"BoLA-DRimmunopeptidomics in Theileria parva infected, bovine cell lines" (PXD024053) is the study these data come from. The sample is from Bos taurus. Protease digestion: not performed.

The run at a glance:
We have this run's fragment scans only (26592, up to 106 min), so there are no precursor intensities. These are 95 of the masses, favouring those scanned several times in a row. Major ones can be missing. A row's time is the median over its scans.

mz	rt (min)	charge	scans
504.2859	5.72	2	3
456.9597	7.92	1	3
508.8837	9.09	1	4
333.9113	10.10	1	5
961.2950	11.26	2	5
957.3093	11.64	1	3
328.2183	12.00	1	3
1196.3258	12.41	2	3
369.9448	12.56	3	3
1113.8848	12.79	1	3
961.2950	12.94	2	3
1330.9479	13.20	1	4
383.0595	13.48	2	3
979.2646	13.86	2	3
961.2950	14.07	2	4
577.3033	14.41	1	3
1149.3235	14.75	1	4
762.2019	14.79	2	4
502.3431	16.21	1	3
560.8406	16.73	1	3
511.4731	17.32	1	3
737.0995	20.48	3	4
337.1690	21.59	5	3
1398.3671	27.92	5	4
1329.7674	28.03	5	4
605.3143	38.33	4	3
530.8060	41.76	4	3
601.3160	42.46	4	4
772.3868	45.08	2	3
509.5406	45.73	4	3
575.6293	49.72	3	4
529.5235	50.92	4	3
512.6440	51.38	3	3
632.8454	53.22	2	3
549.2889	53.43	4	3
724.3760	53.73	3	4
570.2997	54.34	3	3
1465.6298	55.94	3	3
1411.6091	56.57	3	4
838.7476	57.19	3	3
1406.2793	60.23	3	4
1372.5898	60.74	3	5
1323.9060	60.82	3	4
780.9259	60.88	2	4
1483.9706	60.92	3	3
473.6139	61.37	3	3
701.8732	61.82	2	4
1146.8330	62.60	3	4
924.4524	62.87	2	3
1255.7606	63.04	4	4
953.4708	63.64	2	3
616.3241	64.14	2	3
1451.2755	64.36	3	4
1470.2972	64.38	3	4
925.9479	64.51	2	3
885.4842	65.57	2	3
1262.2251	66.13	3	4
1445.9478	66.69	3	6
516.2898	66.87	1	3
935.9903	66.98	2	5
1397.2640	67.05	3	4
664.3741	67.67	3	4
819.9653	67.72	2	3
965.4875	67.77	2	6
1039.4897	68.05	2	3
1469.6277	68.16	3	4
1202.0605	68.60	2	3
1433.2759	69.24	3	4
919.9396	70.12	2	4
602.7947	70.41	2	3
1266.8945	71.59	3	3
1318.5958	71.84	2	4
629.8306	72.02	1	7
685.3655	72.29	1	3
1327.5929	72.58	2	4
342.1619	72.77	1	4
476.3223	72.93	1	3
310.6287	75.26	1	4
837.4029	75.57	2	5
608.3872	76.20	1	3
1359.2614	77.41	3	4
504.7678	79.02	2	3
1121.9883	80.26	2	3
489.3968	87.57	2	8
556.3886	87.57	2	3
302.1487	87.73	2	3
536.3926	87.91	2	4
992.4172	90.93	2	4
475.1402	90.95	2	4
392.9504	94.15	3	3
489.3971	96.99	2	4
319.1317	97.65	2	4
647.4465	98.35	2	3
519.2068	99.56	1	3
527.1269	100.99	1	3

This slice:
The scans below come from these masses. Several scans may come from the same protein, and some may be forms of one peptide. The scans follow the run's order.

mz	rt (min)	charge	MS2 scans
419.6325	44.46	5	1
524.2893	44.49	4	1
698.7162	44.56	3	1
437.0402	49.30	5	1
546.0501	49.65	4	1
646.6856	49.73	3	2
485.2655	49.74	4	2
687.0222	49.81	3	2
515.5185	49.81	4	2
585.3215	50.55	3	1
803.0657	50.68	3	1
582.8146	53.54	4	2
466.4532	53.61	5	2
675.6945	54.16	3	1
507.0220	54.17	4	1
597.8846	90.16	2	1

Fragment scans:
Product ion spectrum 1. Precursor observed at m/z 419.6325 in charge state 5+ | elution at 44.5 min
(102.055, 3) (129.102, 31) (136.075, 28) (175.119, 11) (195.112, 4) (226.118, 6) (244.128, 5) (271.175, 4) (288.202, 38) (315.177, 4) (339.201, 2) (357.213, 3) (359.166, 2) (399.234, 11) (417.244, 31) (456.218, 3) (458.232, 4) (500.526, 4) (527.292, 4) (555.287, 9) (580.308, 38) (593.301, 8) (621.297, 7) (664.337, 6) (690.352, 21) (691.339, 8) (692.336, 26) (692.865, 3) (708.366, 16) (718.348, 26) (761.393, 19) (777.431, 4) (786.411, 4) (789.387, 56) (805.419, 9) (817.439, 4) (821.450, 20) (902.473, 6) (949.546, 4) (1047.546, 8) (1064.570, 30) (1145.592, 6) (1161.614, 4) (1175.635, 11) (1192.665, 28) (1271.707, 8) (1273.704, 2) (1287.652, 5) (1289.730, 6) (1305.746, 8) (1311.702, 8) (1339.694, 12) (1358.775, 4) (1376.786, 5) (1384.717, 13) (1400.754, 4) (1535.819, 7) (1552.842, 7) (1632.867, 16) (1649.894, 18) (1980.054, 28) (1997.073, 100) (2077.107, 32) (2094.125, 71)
Peak annotations: y1 +R (175.119) | y2 +L (288.202) | y3 +E (417.244) | y4 +Y (580.308) | y5 +Q (708.366) | y6 +L (821.450) | y7 +K (949.546) | y8 +D (1064.570) | y9 +K (1192.665) | y10 +L (1305.746) | y11 +A (1376.786) | y16 (1997.073) | b4 (456.218) | b5 +V (555.287) | b6 +Y (718.348) | b7 +A (789.387) | b8 +L (902.473) | b10 +KD (1145.592) | y2-NH3 (271.175) | y3-H2O (399.234) | y5-H2O (690.352) | y5-NH3 (691.339) | y8-NH3 (1047.546) | y9-NH3 (1175.635) | y11-H2O (1358.775) | y16-NH3 (1980.054) | a5 (527.292) | a7 (761.393) | precursor (2094.125) | int KD (244.128) | int LKD (357.213) | int SDR (359.166) | int SDRV (458.232) | immonium E (102.055) | immonium Y (136.075)
Possible identities:
* PSDRVYALKDKLQYELR, very high, 99%
Protein: Interleukin 21 receptor (IL21R, E1BBE5)

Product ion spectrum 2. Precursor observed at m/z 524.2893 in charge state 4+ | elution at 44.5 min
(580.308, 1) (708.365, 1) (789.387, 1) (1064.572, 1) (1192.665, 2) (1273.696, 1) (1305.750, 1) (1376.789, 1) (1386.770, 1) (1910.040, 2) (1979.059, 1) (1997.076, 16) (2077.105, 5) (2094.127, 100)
Same neutral mass as scan 1, in a different charge state and at about the same time. Shared peaks include scan 1's b7, y4, y5, y8, y9, y10, y11 and y16.
Peak annotations: y4 (580.308) | y5 +Q (708.365) | y8 +DKL (1064.572) | y9 +K (1192.665) | y10 +L (1305.750) | y11 +A (1376.789) | y15 (1910.040) | y16 +S (1997.076) | b7 (789.387) | b11 (1273.696) | b12 +L (1386.770) | y16-H2O (1979.059) | precursor (2094.127)
Possible identities:
* PSDRVYALKDKLQYELR, very high, 99%
Protein: Interleukin 21 receptor (IL21R, E1BBE5)

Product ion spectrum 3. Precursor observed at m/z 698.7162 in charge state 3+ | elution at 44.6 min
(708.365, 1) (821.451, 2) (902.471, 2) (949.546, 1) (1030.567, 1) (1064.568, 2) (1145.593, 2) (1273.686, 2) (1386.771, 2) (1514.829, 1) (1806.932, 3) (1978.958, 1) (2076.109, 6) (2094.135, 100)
The same neutral mass as scan 1, at another charge and at about the same time. Shared peaks include scan 1's b8, b10, y5, y6, y7 and y8.
Peak annotations: y5 (708.365) | y6 +L (821.451) | y7 +K (949.546) | y8 +D (1064.568) | b8 (902.471) | b9 +K (1030.567) | b10 +D (1145.593) | b11 +K (1273.686) | b12 +L (1386.771) | b13 +Q (1514.829) | b15 +YE (1806.932) | precursor (2094.135)
Possible identities:
* PSDRVYALKDKLQYELR, high, 90%
Protein: Interleukin 21 receptor (IL21R, E1BBE5)

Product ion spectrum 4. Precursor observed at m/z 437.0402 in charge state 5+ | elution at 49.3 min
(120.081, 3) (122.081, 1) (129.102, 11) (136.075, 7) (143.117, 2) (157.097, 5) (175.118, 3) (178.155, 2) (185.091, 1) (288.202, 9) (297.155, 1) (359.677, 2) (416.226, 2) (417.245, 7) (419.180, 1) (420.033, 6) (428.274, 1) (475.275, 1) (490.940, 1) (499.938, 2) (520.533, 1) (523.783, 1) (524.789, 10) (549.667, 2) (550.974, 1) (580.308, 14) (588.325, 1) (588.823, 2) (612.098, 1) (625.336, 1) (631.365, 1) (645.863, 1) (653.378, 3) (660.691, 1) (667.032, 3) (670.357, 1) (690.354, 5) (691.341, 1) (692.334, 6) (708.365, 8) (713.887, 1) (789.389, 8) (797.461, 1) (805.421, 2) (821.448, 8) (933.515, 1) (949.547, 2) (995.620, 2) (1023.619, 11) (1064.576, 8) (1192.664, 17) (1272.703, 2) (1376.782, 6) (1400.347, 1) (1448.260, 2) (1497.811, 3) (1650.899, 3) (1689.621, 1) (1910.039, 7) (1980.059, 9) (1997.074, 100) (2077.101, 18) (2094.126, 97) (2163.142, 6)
Relative to scan 2, this peptide measures about 87.04 Da heavier. Shared peaks include scan 2's y4, y5, y8, y9, y11, y15 and y16.
Peak annotations: y1 +R (175.118) | y2 +L (288.202) | y3 +E (417.245) | y4 +Y (580.308) | y5 +Q (708.365) | y6 +L (821.448) | y7 +K (949.547) | y7++ (475.275) | y8 +D (1064.576) | y9 +K (1192.664) | y10++ +L (653.378) | y11 +A (1376.782) | y15 (1910.039) | y16 +S (1997.074) | y17 +P (2094.126) | b2 +SP (185.091) | y5-H2O (690.354) | y5-NH3 (691.341) | y8-H2O++ (523.783) | y9-NH3++ (588.325) | y16-NH3 (1980.059) | y17-NH3 (2077.101) | a2 (157.097) | immonium Y (136.075)
Possible identities:
* SPSDRVYALKDKLQYELR, very high, 99%
Protein: Interleukin 21 receptor (IL21R, E1BBE5)

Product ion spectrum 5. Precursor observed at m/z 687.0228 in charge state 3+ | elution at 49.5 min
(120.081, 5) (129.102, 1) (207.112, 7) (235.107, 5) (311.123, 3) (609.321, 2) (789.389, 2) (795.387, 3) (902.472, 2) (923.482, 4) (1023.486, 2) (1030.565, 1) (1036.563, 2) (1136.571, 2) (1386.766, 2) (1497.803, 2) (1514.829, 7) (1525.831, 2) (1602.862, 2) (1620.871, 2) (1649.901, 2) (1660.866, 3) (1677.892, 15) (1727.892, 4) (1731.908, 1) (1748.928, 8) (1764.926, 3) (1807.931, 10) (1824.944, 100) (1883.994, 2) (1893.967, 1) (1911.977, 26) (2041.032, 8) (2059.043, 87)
Peak annotations: y2 +YE (311.123) | y6 (795.387) | y7 +K (923.482) | y8 +L (1036.563) | y12 (1525.831) | y14 +SD (1727.892) | y15 +P (1824.944) | b2 +FS (235.107) | b7 (789.389) | b9 +YA (1023.486) | b10 +L (1136.571) | b14 (1620.871) | b15 +Q (1748.928) | b16 +Y (1911.977) | y15-NH3 (1807.931) | b14-H2O (1602.862) | b15-NH3 (1731.908) | b16-H2O (1893.967) | a2 (207.112) | a16 (1883.994) | precursor (2059.043) | immonium F (120.081)
Possible identities:
* FSPSDRVYALKDKLQYE, very high, 99%
Protein: Interleukin 21 receptor (IL21R, E1BBE5)

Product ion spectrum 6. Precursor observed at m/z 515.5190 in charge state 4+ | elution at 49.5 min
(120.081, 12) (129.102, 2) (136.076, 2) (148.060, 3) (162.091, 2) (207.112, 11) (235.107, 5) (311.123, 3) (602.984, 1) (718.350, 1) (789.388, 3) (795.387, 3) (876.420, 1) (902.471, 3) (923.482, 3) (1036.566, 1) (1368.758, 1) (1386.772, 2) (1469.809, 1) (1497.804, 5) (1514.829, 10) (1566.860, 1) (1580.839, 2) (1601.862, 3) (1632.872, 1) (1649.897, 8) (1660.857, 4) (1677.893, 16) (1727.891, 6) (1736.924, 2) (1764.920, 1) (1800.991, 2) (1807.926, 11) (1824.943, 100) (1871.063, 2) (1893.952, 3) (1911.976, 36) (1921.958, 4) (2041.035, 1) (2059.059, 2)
Same neutral mass as scan 5, in a different charge state and at about the same time. The peaks in common include that scan's b7, b16, y2, y6, y7, y8, y14 and y15.
Peak annotations: y1 +E (148.060) | y2 +Y (311.123) | y6 (795.387) | y7 +K (923.482) | y8 +L (1036.566) | y14 (1727.891) | y15 +P (1824.943) | b2 +FS (235.107) | b7 (789.388) | b16 (1911.976) | y15-NH3 (1807.926) | a2 (207.112) | int PSDRVY (718.350) | immonium F (120.081) | immonium Y (136.076)
Possible identities:
* FSPSDRVYALKDKLQYE, very high, 99%
Protein: Interleukin 21 receptor (IL21R, E1BBE5)

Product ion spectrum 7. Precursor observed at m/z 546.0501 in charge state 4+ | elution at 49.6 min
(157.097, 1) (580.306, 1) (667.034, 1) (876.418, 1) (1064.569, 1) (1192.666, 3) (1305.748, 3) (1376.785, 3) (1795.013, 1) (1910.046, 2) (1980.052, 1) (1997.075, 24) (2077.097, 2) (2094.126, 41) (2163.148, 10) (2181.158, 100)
Same neutral mass as scan 4, in a different charge state and at about the same time. Shared peaks include that scan's y4, y8, y9, y11, y15, y16 and y17.
Peak annotations: y4 (580.306) | y8 (1064.569) | y9 +K (1192.666) | y10 +L (1305.748) | y11 +A (1376.785) | y14 +RVY (1795.013) | y15 +D (1910.046) | y16 +S (1997.075) | y17 +P (2094.126) | b8 (876.418) | y16-NH3 (1980.052) | y17-NH3 (2077.097) | a2 (157.097) | precursor (2181.158)
Possible identities:
* SPSDRVYALKDKLQYELR, very high, 99%
Protein: Interleukin 21 receptor (IL21R, E1BBE5)

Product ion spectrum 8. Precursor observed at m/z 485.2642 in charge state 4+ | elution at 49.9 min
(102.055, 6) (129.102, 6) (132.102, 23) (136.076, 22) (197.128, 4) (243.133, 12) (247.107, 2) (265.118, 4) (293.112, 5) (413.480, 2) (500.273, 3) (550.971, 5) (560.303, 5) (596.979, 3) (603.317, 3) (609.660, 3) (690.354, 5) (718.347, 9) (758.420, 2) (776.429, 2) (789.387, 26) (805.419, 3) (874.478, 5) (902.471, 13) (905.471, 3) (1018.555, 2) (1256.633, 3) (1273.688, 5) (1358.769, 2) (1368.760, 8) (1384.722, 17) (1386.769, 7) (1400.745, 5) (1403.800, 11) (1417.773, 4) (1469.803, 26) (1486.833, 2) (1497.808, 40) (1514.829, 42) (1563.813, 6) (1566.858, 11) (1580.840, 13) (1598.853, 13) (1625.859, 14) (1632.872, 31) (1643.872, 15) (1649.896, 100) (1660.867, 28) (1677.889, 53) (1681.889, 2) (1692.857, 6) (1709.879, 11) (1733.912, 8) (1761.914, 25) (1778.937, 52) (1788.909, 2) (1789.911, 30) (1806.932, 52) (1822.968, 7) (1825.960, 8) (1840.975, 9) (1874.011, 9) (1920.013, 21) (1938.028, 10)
Against scan 1, the neutral mass is about 156.10 Da lighter. The peaks in common include scan 1's b6, b7 and b8. Shifted by that mass: scan 1's y2 to 132.102 (y1 here), y16 to 1840.975 (y15 here).
Peak annotations: y1 +L (132.102) | y15 (1840.975) | b6 (718.347) | b7 +A (789.387) | b8 +L (902.471) | b11 +KDK (1273.688) | b12 +L (1386.769) | b13 +Q (1514.829) | b14 +Y (1677.889) | b15 +E (1806.932) | y2-H2O (243.133) | y8-H2O (1018.555) | y15-H2O (1822.968) | b12-H2O (1368.760) | b13-NH3 (1497.808) | b14-NH3 (1660.867) | b15-H2O (1788.909) | b15-NH3 (1789.911) | a6 (690.354) | a8 (874.478) | a12 (1358.769) | a13 (1486.833) | a14 (1649.896) | a15 (1778.937) | precursor (1938.028) | int YE-CO (265.118) | int YE (293.112) | immonium E (102.055) | immonium Y (136.076)
Possible identities:
* PSDRVYALKDKLQYEL, very high, 99%
Protein: Interleukin 21 receptor (IL21R, E1BBE5)

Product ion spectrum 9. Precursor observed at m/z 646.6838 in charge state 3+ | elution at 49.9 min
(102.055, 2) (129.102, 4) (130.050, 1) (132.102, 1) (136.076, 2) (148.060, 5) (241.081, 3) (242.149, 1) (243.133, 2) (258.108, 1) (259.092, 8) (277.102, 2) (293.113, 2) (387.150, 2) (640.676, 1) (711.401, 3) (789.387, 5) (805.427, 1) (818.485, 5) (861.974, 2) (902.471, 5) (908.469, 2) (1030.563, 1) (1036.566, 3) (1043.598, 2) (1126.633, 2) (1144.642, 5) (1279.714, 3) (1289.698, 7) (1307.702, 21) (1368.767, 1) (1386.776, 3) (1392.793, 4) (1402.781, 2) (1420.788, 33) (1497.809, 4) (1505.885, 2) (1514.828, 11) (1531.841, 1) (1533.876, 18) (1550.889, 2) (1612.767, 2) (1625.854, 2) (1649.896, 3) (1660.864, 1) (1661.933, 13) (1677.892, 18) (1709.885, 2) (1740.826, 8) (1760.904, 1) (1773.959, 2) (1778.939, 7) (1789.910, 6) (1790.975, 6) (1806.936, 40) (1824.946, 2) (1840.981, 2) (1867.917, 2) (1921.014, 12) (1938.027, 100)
The same neutral mass as scan 8, in a different charge state and at about the same time. The peaks in common include that scan's b7, b8, b12, b13, b14, b15, y1 and y15.
Peak annotations: y1 +L (132.102) | y7 (908.469) | y8 +K (1036.566) | y15 (1840.981) | b7 (789.387) | b8 +L (902.471) | b9 +K (1030.563) | b12 +DKL (1386.776) | b13 +Q (1514.828) | b14 +Y (1677.892) | b15 +E (1806.936) | y2-H2O (243.133) | b12-H2O (1368.767) | b13-NH3 (1497.809) | b14-NH3 (1660.864) | b15-NH3 (1789.910) | a14 (1649.896) | a15 (1778.939) | precursor-H2O+++ (640.676) | precursor (1938.027) | immonium E (102.055) | immonium Y (136.076)
Possible identities:
* PSDRVYALKDKLQYEL, very high, 99%
Protein: Interleukin 21 receptor (IL21R, E1BBE5)
Probable co-eluting peptide: VKRGTYLPQTYIIQEE (3+), giving y1 (148.060) | y2 (277.102) | b7 (818.485) | b9 (1043.598) | b10 (1144.642) | b11 (1307.702) | b12 (1420.788) | b13 (1533.876) | b14 (1661.933) | b15 (1790.975)

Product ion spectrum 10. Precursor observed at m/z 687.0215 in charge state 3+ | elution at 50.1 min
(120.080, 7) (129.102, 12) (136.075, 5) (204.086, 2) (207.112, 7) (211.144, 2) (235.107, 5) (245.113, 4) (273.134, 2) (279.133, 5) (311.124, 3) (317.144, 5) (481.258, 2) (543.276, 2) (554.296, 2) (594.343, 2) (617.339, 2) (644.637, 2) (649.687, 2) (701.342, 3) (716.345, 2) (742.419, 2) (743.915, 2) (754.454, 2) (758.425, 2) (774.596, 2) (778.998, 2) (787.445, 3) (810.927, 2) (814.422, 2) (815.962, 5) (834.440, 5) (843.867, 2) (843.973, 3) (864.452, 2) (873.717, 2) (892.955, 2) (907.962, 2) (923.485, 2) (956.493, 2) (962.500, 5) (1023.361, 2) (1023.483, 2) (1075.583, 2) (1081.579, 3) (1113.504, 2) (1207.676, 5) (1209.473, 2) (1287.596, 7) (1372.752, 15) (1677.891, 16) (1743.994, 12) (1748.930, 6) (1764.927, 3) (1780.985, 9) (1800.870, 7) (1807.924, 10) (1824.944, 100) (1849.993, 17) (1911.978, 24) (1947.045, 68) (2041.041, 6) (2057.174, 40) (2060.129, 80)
The same precursor as scan 5. Shared peaks include scan 5's b2, b9, b15, b16, y2, y7 and y15.
Peak annotations: y2 +YE (311.124) | y7 (923.485) | y9++ +AL (554.296) | y14++ (864.452) | y15 +P (1824.944) | b2 +FS (235.107) | b9 (1023.483) | b14++ (810.927) | b15 +Q (1748.930) | b16 +Y (1911.978) | b16++ (956.493) | y15-NH3 (1807.924) | a2 (207.112) | immonium F (120.080) | immonium Y (136.075)
Possible identities:
* FSPSDRVYALKDKLQYE, very high, 99%
Protein: Interleukin 21 receptor (IL21R, E1BBE5)
Probable co-eluting peptide: IPYISSREKIDISKIPNS (3+), giving b2 (211.144) | y3 (317.144) | b15 (1743.994) | y16 (1849.993) | y17 (1947.045)

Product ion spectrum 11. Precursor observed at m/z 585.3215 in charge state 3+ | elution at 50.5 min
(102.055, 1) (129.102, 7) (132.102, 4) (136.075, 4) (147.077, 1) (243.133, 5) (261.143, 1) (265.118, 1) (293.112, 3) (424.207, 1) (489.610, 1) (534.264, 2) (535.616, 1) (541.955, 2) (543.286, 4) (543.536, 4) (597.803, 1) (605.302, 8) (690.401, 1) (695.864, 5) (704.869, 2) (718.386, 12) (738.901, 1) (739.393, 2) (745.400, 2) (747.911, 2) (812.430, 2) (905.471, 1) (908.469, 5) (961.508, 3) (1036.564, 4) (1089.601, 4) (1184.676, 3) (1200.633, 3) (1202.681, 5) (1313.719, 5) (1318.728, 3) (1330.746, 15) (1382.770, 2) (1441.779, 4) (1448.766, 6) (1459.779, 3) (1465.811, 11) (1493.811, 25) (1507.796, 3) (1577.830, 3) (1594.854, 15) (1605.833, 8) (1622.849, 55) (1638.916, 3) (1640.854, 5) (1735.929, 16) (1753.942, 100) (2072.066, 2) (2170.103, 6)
Against scan 8, the neutral mass is about 184.09 Da lighter. Shared peaks include scan 8's y1. Moved by the same mass: that scan's b6 to 534.264 (b4 here), b7 to 605.302 (b5 here), b8 to 718.386 (b6 here), b11 to 1089.601 (b9 here), b12 to 1202.681 (b10 here).
Peak annotations: y1 +L (132.102) | y2 +E (261.143) | y3 +Y (424.207) | y7 (908.469) | y8 +K (1036.564) | y13 (1638.916) | b4 (534.264) | b5 +A (605.302) | b6 +L (718.386) | b8 +KD (961.508) | b9 +K (1089.601) | b10 +L (1202.681) | b11 +Q (1330.746) | b12 +Y (1493.811) | b13 +E (1622.849) | y2-H2O (243.133) | b10-H2O (1184.676) | b11-NH3 (1313.719) | b13-NH3 (1605.833) | a12 (1465.811) | a13 (1594.854) | precursor (1753.942) | int YE-CO (265.118) | int YE (293.112) | immonium E (102.055) | immonium Y (136.075)
Possible identities:
* DRVYALKDKLQYEL, very high, 99%
Protein: Interleukin 21 receptor (IL21R, E1BBE5)

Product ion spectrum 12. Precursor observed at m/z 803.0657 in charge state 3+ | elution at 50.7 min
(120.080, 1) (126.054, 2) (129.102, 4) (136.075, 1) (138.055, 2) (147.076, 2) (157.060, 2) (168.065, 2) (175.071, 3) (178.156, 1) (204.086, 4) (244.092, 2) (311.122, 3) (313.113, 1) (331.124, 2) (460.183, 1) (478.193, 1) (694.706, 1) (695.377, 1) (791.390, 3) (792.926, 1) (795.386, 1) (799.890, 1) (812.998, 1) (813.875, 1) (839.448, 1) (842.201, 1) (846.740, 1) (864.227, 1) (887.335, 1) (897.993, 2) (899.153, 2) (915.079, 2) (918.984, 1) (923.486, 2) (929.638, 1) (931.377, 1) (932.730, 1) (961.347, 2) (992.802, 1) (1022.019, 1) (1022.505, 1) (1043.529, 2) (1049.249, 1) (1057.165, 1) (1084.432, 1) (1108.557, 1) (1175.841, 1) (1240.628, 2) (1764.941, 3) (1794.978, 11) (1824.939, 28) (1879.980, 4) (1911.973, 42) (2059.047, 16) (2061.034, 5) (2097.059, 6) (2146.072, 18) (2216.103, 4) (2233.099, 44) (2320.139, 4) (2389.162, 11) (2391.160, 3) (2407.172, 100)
Against scan 6, this peptide measures about 348.13 Da heavier. The peaks in common include scan 6's y2, y6, y7 and y15.
Peak annotations: y2 +YE (311.122) | y6 (795.386) | y7 +K (923.486) | y15 (1824.939) | y16 +S (1911.973) | y17 +F (2059.047) | y18 +S (2146.072) | y19 +S (2233.099) | y20 +S (2320.139) | b2 +SS (175.071) | b19 (2097.059) | b2-H2O (157.060) | b3-H2O (244.092) | b4-H2O (331.124) | b5-H2O (478.193) | a2 (147.076) | precursor (2407.172) | immonium F (120.080) | immonium Y (136.075)
Possible identities:
* SSSSFSPSDRVYALKDKLQYE, high, 90%
Protein: Interleukin 21 receptor (IL21R, E1BBE5)

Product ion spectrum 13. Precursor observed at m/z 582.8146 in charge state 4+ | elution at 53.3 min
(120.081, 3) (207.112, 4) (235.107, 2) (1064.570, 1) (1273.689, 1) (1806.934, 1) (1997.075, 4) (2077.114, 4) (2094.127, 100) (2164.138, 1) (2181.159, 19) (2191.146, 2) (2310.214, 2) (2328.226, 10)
Relative to scan 7, the neutral mass is about 147.06 Da heavier. Shared peaks include scan 7's y8, y16 and y17.
Peak annotations: y8 (1064.570) | y16 (1997.075) | y17 +P (2094.127) | y18 +S (2181.159) | b2 +FS (235.107) | y17-NH3 (2077.114) | y18-NH3 (2164.138) | a2 (207.112) | precursor (2328.226) | immonium F (120.081)
Possible identities:
* FSPSDRVYALKDKLQYELR, low, 60%
Protein: Interleukin 21 receptor (IL21R, E1BBE5), if the peptide is right

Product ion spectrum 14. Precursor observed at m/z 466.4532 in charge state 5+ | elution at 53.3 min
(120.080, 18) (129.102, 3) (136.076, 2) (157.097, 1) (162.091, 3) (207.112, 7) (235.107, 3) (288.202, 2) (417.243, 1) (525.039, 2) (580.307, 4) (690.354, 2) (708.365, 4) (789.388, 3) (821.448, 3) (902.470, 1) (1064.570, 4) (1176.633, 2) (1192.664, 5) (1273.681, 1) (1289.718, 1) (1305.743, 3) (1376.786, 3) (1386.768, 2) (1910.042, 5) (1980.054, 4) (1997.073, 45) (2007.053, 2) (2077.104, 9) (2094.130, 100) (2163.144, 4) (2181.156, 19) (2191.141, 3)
Compared with scan 7, this peptide measures about 147.06 Da heavier. Recurring here: that scan's y4, y8, y9, y10, y11, y15, y16 and y17.
Peak annotations: y2 +LR (288.202) | y3 +E (417.243) | y4 +Y (580.307) | y5 +Q (708.365) | y6 +L (821.448) | y8 +DK (1064.570) | y9 +K (1192.664) | y10 +L (1305.743) | y11 +A (1376.786) | y15 (1910.042) | y16 +S (1997.073) | y17 +P (2094.130) | y18 +S (2181.156) | b2 +FS (235.107) | b7 (789.388) | b12++ (690.354) | y16-NH3 (1980.054) | y17-NH3 (2077.104) | y18-H2O (2163.144) | a2 (207.112) | immonium F (120.080) | immonium Y (136.076)
Possible identities:
* FSPSDRVYALKDKLQYELR, very high, 99%
Protein: Interleukin 21 receptor (IL21R, E1BBE5)

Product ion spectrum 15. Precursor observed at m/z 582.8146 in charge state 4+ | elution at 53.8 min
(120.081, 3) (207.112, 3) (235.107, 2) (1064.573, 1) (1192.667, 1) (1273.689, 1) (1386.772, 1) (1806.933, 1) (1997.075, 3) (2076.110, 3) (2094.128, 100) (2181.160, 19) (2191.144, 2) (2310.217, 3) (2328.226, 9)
Same neutral mass as scan 14, at another charge and at about the same time. Recurring here: that scan's b2, y8, y9, y16, y17 and y18.
Peak annotations: y8 (1064.573) | y9 +K (1192.667) | y16 (1997.075) | y17 +P (2094.128) | y18 +S (2181.160) | b2 +FS (235.107) | y17-H2O (2076.110) | a2 (207.112) | precursor (2328.226) | immonium F (120.081)
Possible identities:
* FSPSDRVYALKDKLQYELR, high, 90%
Protein: Interleukin 21 receptor (IL21R, E1BBE5)

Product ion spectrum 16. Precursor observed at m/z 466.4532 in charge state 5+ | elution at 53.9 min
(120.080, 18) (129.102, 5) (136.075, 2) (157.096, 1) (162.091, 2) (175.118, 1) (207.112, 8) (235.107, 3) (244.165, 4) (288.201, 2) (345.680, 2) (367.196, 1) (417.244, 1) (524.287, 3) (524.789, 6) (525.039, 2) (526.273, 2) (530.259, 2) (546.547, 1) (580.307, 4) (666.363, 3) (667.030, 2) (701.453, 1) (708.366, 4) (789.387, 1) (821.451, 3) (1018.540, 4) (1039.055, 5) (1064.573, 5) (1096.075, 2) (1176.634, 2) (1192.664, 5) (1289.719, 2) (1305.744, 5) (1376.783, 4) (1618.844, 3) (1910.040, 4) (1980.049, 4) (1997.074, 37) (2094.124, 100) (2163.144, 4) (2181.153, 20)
The same precursor as scan 14. Recurring here: that scan's y8, y9, y10, y11, y15, y16, y17 and y18.
Peak annotations: y1 +R (175.118) | y2 +L (288.201) | y3 +E (417.244) | y4 +Y (580.307) | y5 +Q (708.366) | y6 +L (821.451) | y8 +DK (1064.573) | y9 +K (1192.664) | y10 +L (1305.744) | y11 +A (1376.783) | y15 (1910.040) | y16 +S (1997.074) | y16+++ (666.363) | y17 +P (2094.124) | y18 +S (2181.153) | b2 +FS (235.107) | b7 (789.387) | y5-H2O++ (345.680) | y16-NH3 (1980.049) | y17-NH3++ (1039.055) | y18-H2O (2163.144) | a2 (207.112) | immonium F (120.080) | immonium Y (136.075)
Possible identities:
* FSPSDRVYALKDKLQYELR, very high, 99%
Protein: Interleukin 21 receptor (IL21R, E1BBE5)

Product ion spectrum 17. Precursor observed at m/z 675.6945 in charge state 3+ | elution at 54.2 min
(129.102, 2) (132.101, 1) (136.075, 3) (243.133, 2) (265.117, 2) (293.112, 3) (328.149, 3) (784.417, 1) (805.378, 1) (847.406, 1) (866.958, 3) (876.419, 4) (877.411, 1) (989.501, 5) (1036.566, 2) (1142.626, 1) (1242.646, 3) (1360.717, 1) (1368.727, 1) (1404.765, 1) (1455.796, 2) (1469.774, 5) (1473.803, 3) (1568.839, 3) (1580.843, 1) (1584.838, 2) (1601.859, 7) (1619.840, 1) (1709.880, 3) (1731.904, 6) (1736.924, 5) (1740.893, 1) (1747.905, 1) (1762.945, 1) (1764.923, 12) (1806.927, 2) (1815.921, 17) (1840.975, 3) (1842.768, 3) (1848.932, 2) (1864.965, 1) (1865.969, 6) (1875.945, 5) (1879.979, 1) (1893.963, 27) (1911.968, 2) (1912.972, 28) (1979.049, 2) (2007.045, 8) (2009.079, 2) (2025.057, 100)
Against scan 9, the neutral mass is about 87.03 Da heavier. Recurring here: scan 9's y1, y8 and y15. Shifted by that mass: that scan's b7 to 876.419 (b8 here), b8 to 989.501 (b9 here), b12 to 1473.803 (b13 here), b13 to 1601.859 (b14 here), b14 to 1764.923 (b15 here).
Peak annotations: y1 +L (132.101) | y8 (1036.566) | y15 (1840.975) | b7 (805.378) | b8 +A (876.419) | b9 +L (989.501) | b12 +KDK (1360.717) | b13 +L (1473.803) | b14 +Q (1601.859) | b15 +Y (1764.923) | b16 +E (1893.963) | y2-H2O (243.133) | y14-NH3 (1736.924) | b13-H2O (1455.796) | b14-NH3 (1584.838) | b15-NH3 (1747.905) | b16-H2O (1875.945) | a16 (1865.969) | precursor (2025.057) | immonium Y (136.075)
Possible identities:
* SPSDRVYALKDKLQYEL, very high, 99%
Protein: Interleukin 21 receptor (IL21R, E1BBE5)

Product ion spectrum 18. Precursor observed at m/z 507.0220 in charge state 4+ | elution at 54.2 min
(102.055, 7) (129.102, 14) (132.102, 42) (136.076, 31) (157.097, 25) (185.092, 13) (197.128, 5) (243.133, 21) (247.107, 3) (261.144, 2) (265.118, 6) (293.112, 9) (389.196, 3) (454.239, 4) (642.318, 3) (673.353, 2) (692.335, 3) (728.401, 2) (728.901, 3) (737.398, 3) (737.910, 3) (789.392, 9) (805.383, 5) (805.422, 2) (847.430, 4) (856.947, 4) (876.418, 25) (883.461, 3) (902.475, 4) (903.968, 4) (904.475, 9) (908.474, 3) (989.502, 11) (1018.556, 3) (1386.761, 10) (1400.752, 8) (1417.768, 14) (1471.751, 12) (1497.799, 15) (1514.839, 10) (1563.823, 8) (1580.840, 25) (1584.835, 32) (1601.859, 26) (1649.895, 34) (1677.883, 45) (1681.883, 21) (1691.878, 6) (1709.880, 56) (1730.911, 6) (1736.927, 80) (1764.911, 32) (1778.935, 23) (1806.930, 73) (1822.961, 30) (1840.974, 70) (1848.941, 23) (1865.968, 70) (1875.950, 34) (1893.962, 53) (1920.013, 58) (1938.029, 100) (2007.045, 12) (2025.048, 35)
The same neutral mass as scan 17, at another charge and at about the same time. Recurring here: that scan's b7, b8, b9, b14, b15, b16, y1 and y15.
Peak annotations: y1 +L (132.102) | y2 +E (261.144) | y7 (908.474) | y15 (1840.974) | y16 +P (1938.029) | b2 +SP (185.092) | b6 (642.318) | b7 +Y (805.383) | b8 +A (876.418) | b9 +L (989.502) | b12+++ +KDK (454.239) | b13++ +L (737.398) | b14 +Q (1601.859) | b15 +Y (1764.911) | b16 +E (1893.962) | y2-H2O (243.133) | y8-H2O (1018.556) | y14-NH3 (1736.927) | y15-H2O (1822.961) | y16-H2O (1920.013) | b13-H2O++ (728.401) | b14-NH3 (1584.835) | b16-H2O (1875.950) | a2 (157.097) | a16 (1865.968) | precursor (2025.048) | int YE-CO (265.118) | int YE (293.112) | immonium E (102.055) | immonium Y (136.076) | b13-H2O++ isotope (728.901)
Possible identities:
* SPSDRVYALKDKLQYEL, very high, 99%
Protein: Interleukin 21 receptor (IL21R, E1BBE5)

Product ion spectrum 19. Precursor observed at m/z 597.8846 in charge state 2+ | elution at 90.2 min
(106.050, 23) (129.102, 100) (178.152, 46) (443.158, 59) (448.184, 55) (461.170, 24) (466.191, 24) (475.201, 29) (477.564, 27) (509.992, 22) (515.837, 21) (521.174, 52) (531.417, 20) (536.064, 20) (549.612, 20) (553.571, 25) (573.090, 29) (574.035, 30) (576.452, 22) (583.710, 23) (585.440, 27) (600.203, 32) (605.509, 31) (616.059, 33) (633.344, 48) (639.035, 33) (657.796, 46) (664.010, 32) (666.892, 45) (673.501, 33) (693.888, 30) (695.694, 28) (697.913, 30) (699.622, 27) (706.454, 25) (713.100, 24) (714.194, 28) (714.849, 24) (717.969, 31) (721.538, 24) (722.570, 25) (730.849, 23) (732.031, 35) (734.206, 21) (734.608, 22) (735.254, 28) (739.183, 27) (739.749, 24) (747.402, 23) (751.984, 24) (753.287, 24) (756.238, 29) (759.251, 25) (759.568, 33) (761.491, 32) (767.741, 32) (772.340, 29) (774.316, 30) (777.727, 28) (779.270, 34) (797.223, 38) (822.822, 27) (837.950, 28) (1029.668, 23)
Peak annotations: -
Possible identities: none found

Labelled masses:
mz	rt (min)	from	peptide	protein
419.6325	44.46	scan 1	PSDRVYALKDKLQYELR	IL21R
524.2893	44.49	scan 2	PSDRVYALKDKLQYELR	IL21R
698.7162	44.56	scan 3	PSDRVYALKDKLQYELR	IL21R
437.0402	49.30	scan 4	SPSDRVYALKDKLQYELR	IL21R
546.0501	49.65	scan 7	SPSDRVYALKDKLQYELR	IL21R
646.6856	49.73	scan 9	PSDRVYALKDKLQYEL	IL21R
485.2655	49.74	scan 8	PSDRVYALKDKLQYEL	IL21R
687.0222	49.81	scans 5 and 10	FSPSDRVYALKDKLQYE	IL21R
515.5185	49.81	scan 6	FSPSDRVYALKDKLQYE	IL21R
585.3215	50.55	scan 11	DRVYALKDKLQYEL	IL21R
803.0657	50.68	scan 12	SSSSFSPSDRVYALKDKLQYE	IL21R
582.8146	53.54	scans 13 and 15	FSPSDRVYALKDKLQYELR	IL21R
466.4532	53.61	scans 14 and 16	FSPSDRVYALKDKLQYELR	IL21R
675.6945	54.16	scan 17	SPSDRVYALKDKLQYEL	IL21R
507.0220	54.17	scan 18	SPSDRVYALKDKLQYEL	IL21R
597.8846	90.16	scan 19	not assigned	-

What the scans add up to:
- Scans 1, 2, 3, 4, 5, 6, 7, 8, 9, 10, 11, 12, 14, 15, 16, 17 and 18: 8 peptides of Interleukin 21 receptor (IL21R, E1BBE5). These scans cover residues 140-162 of its 531 residues. Scan 13 may belong here too.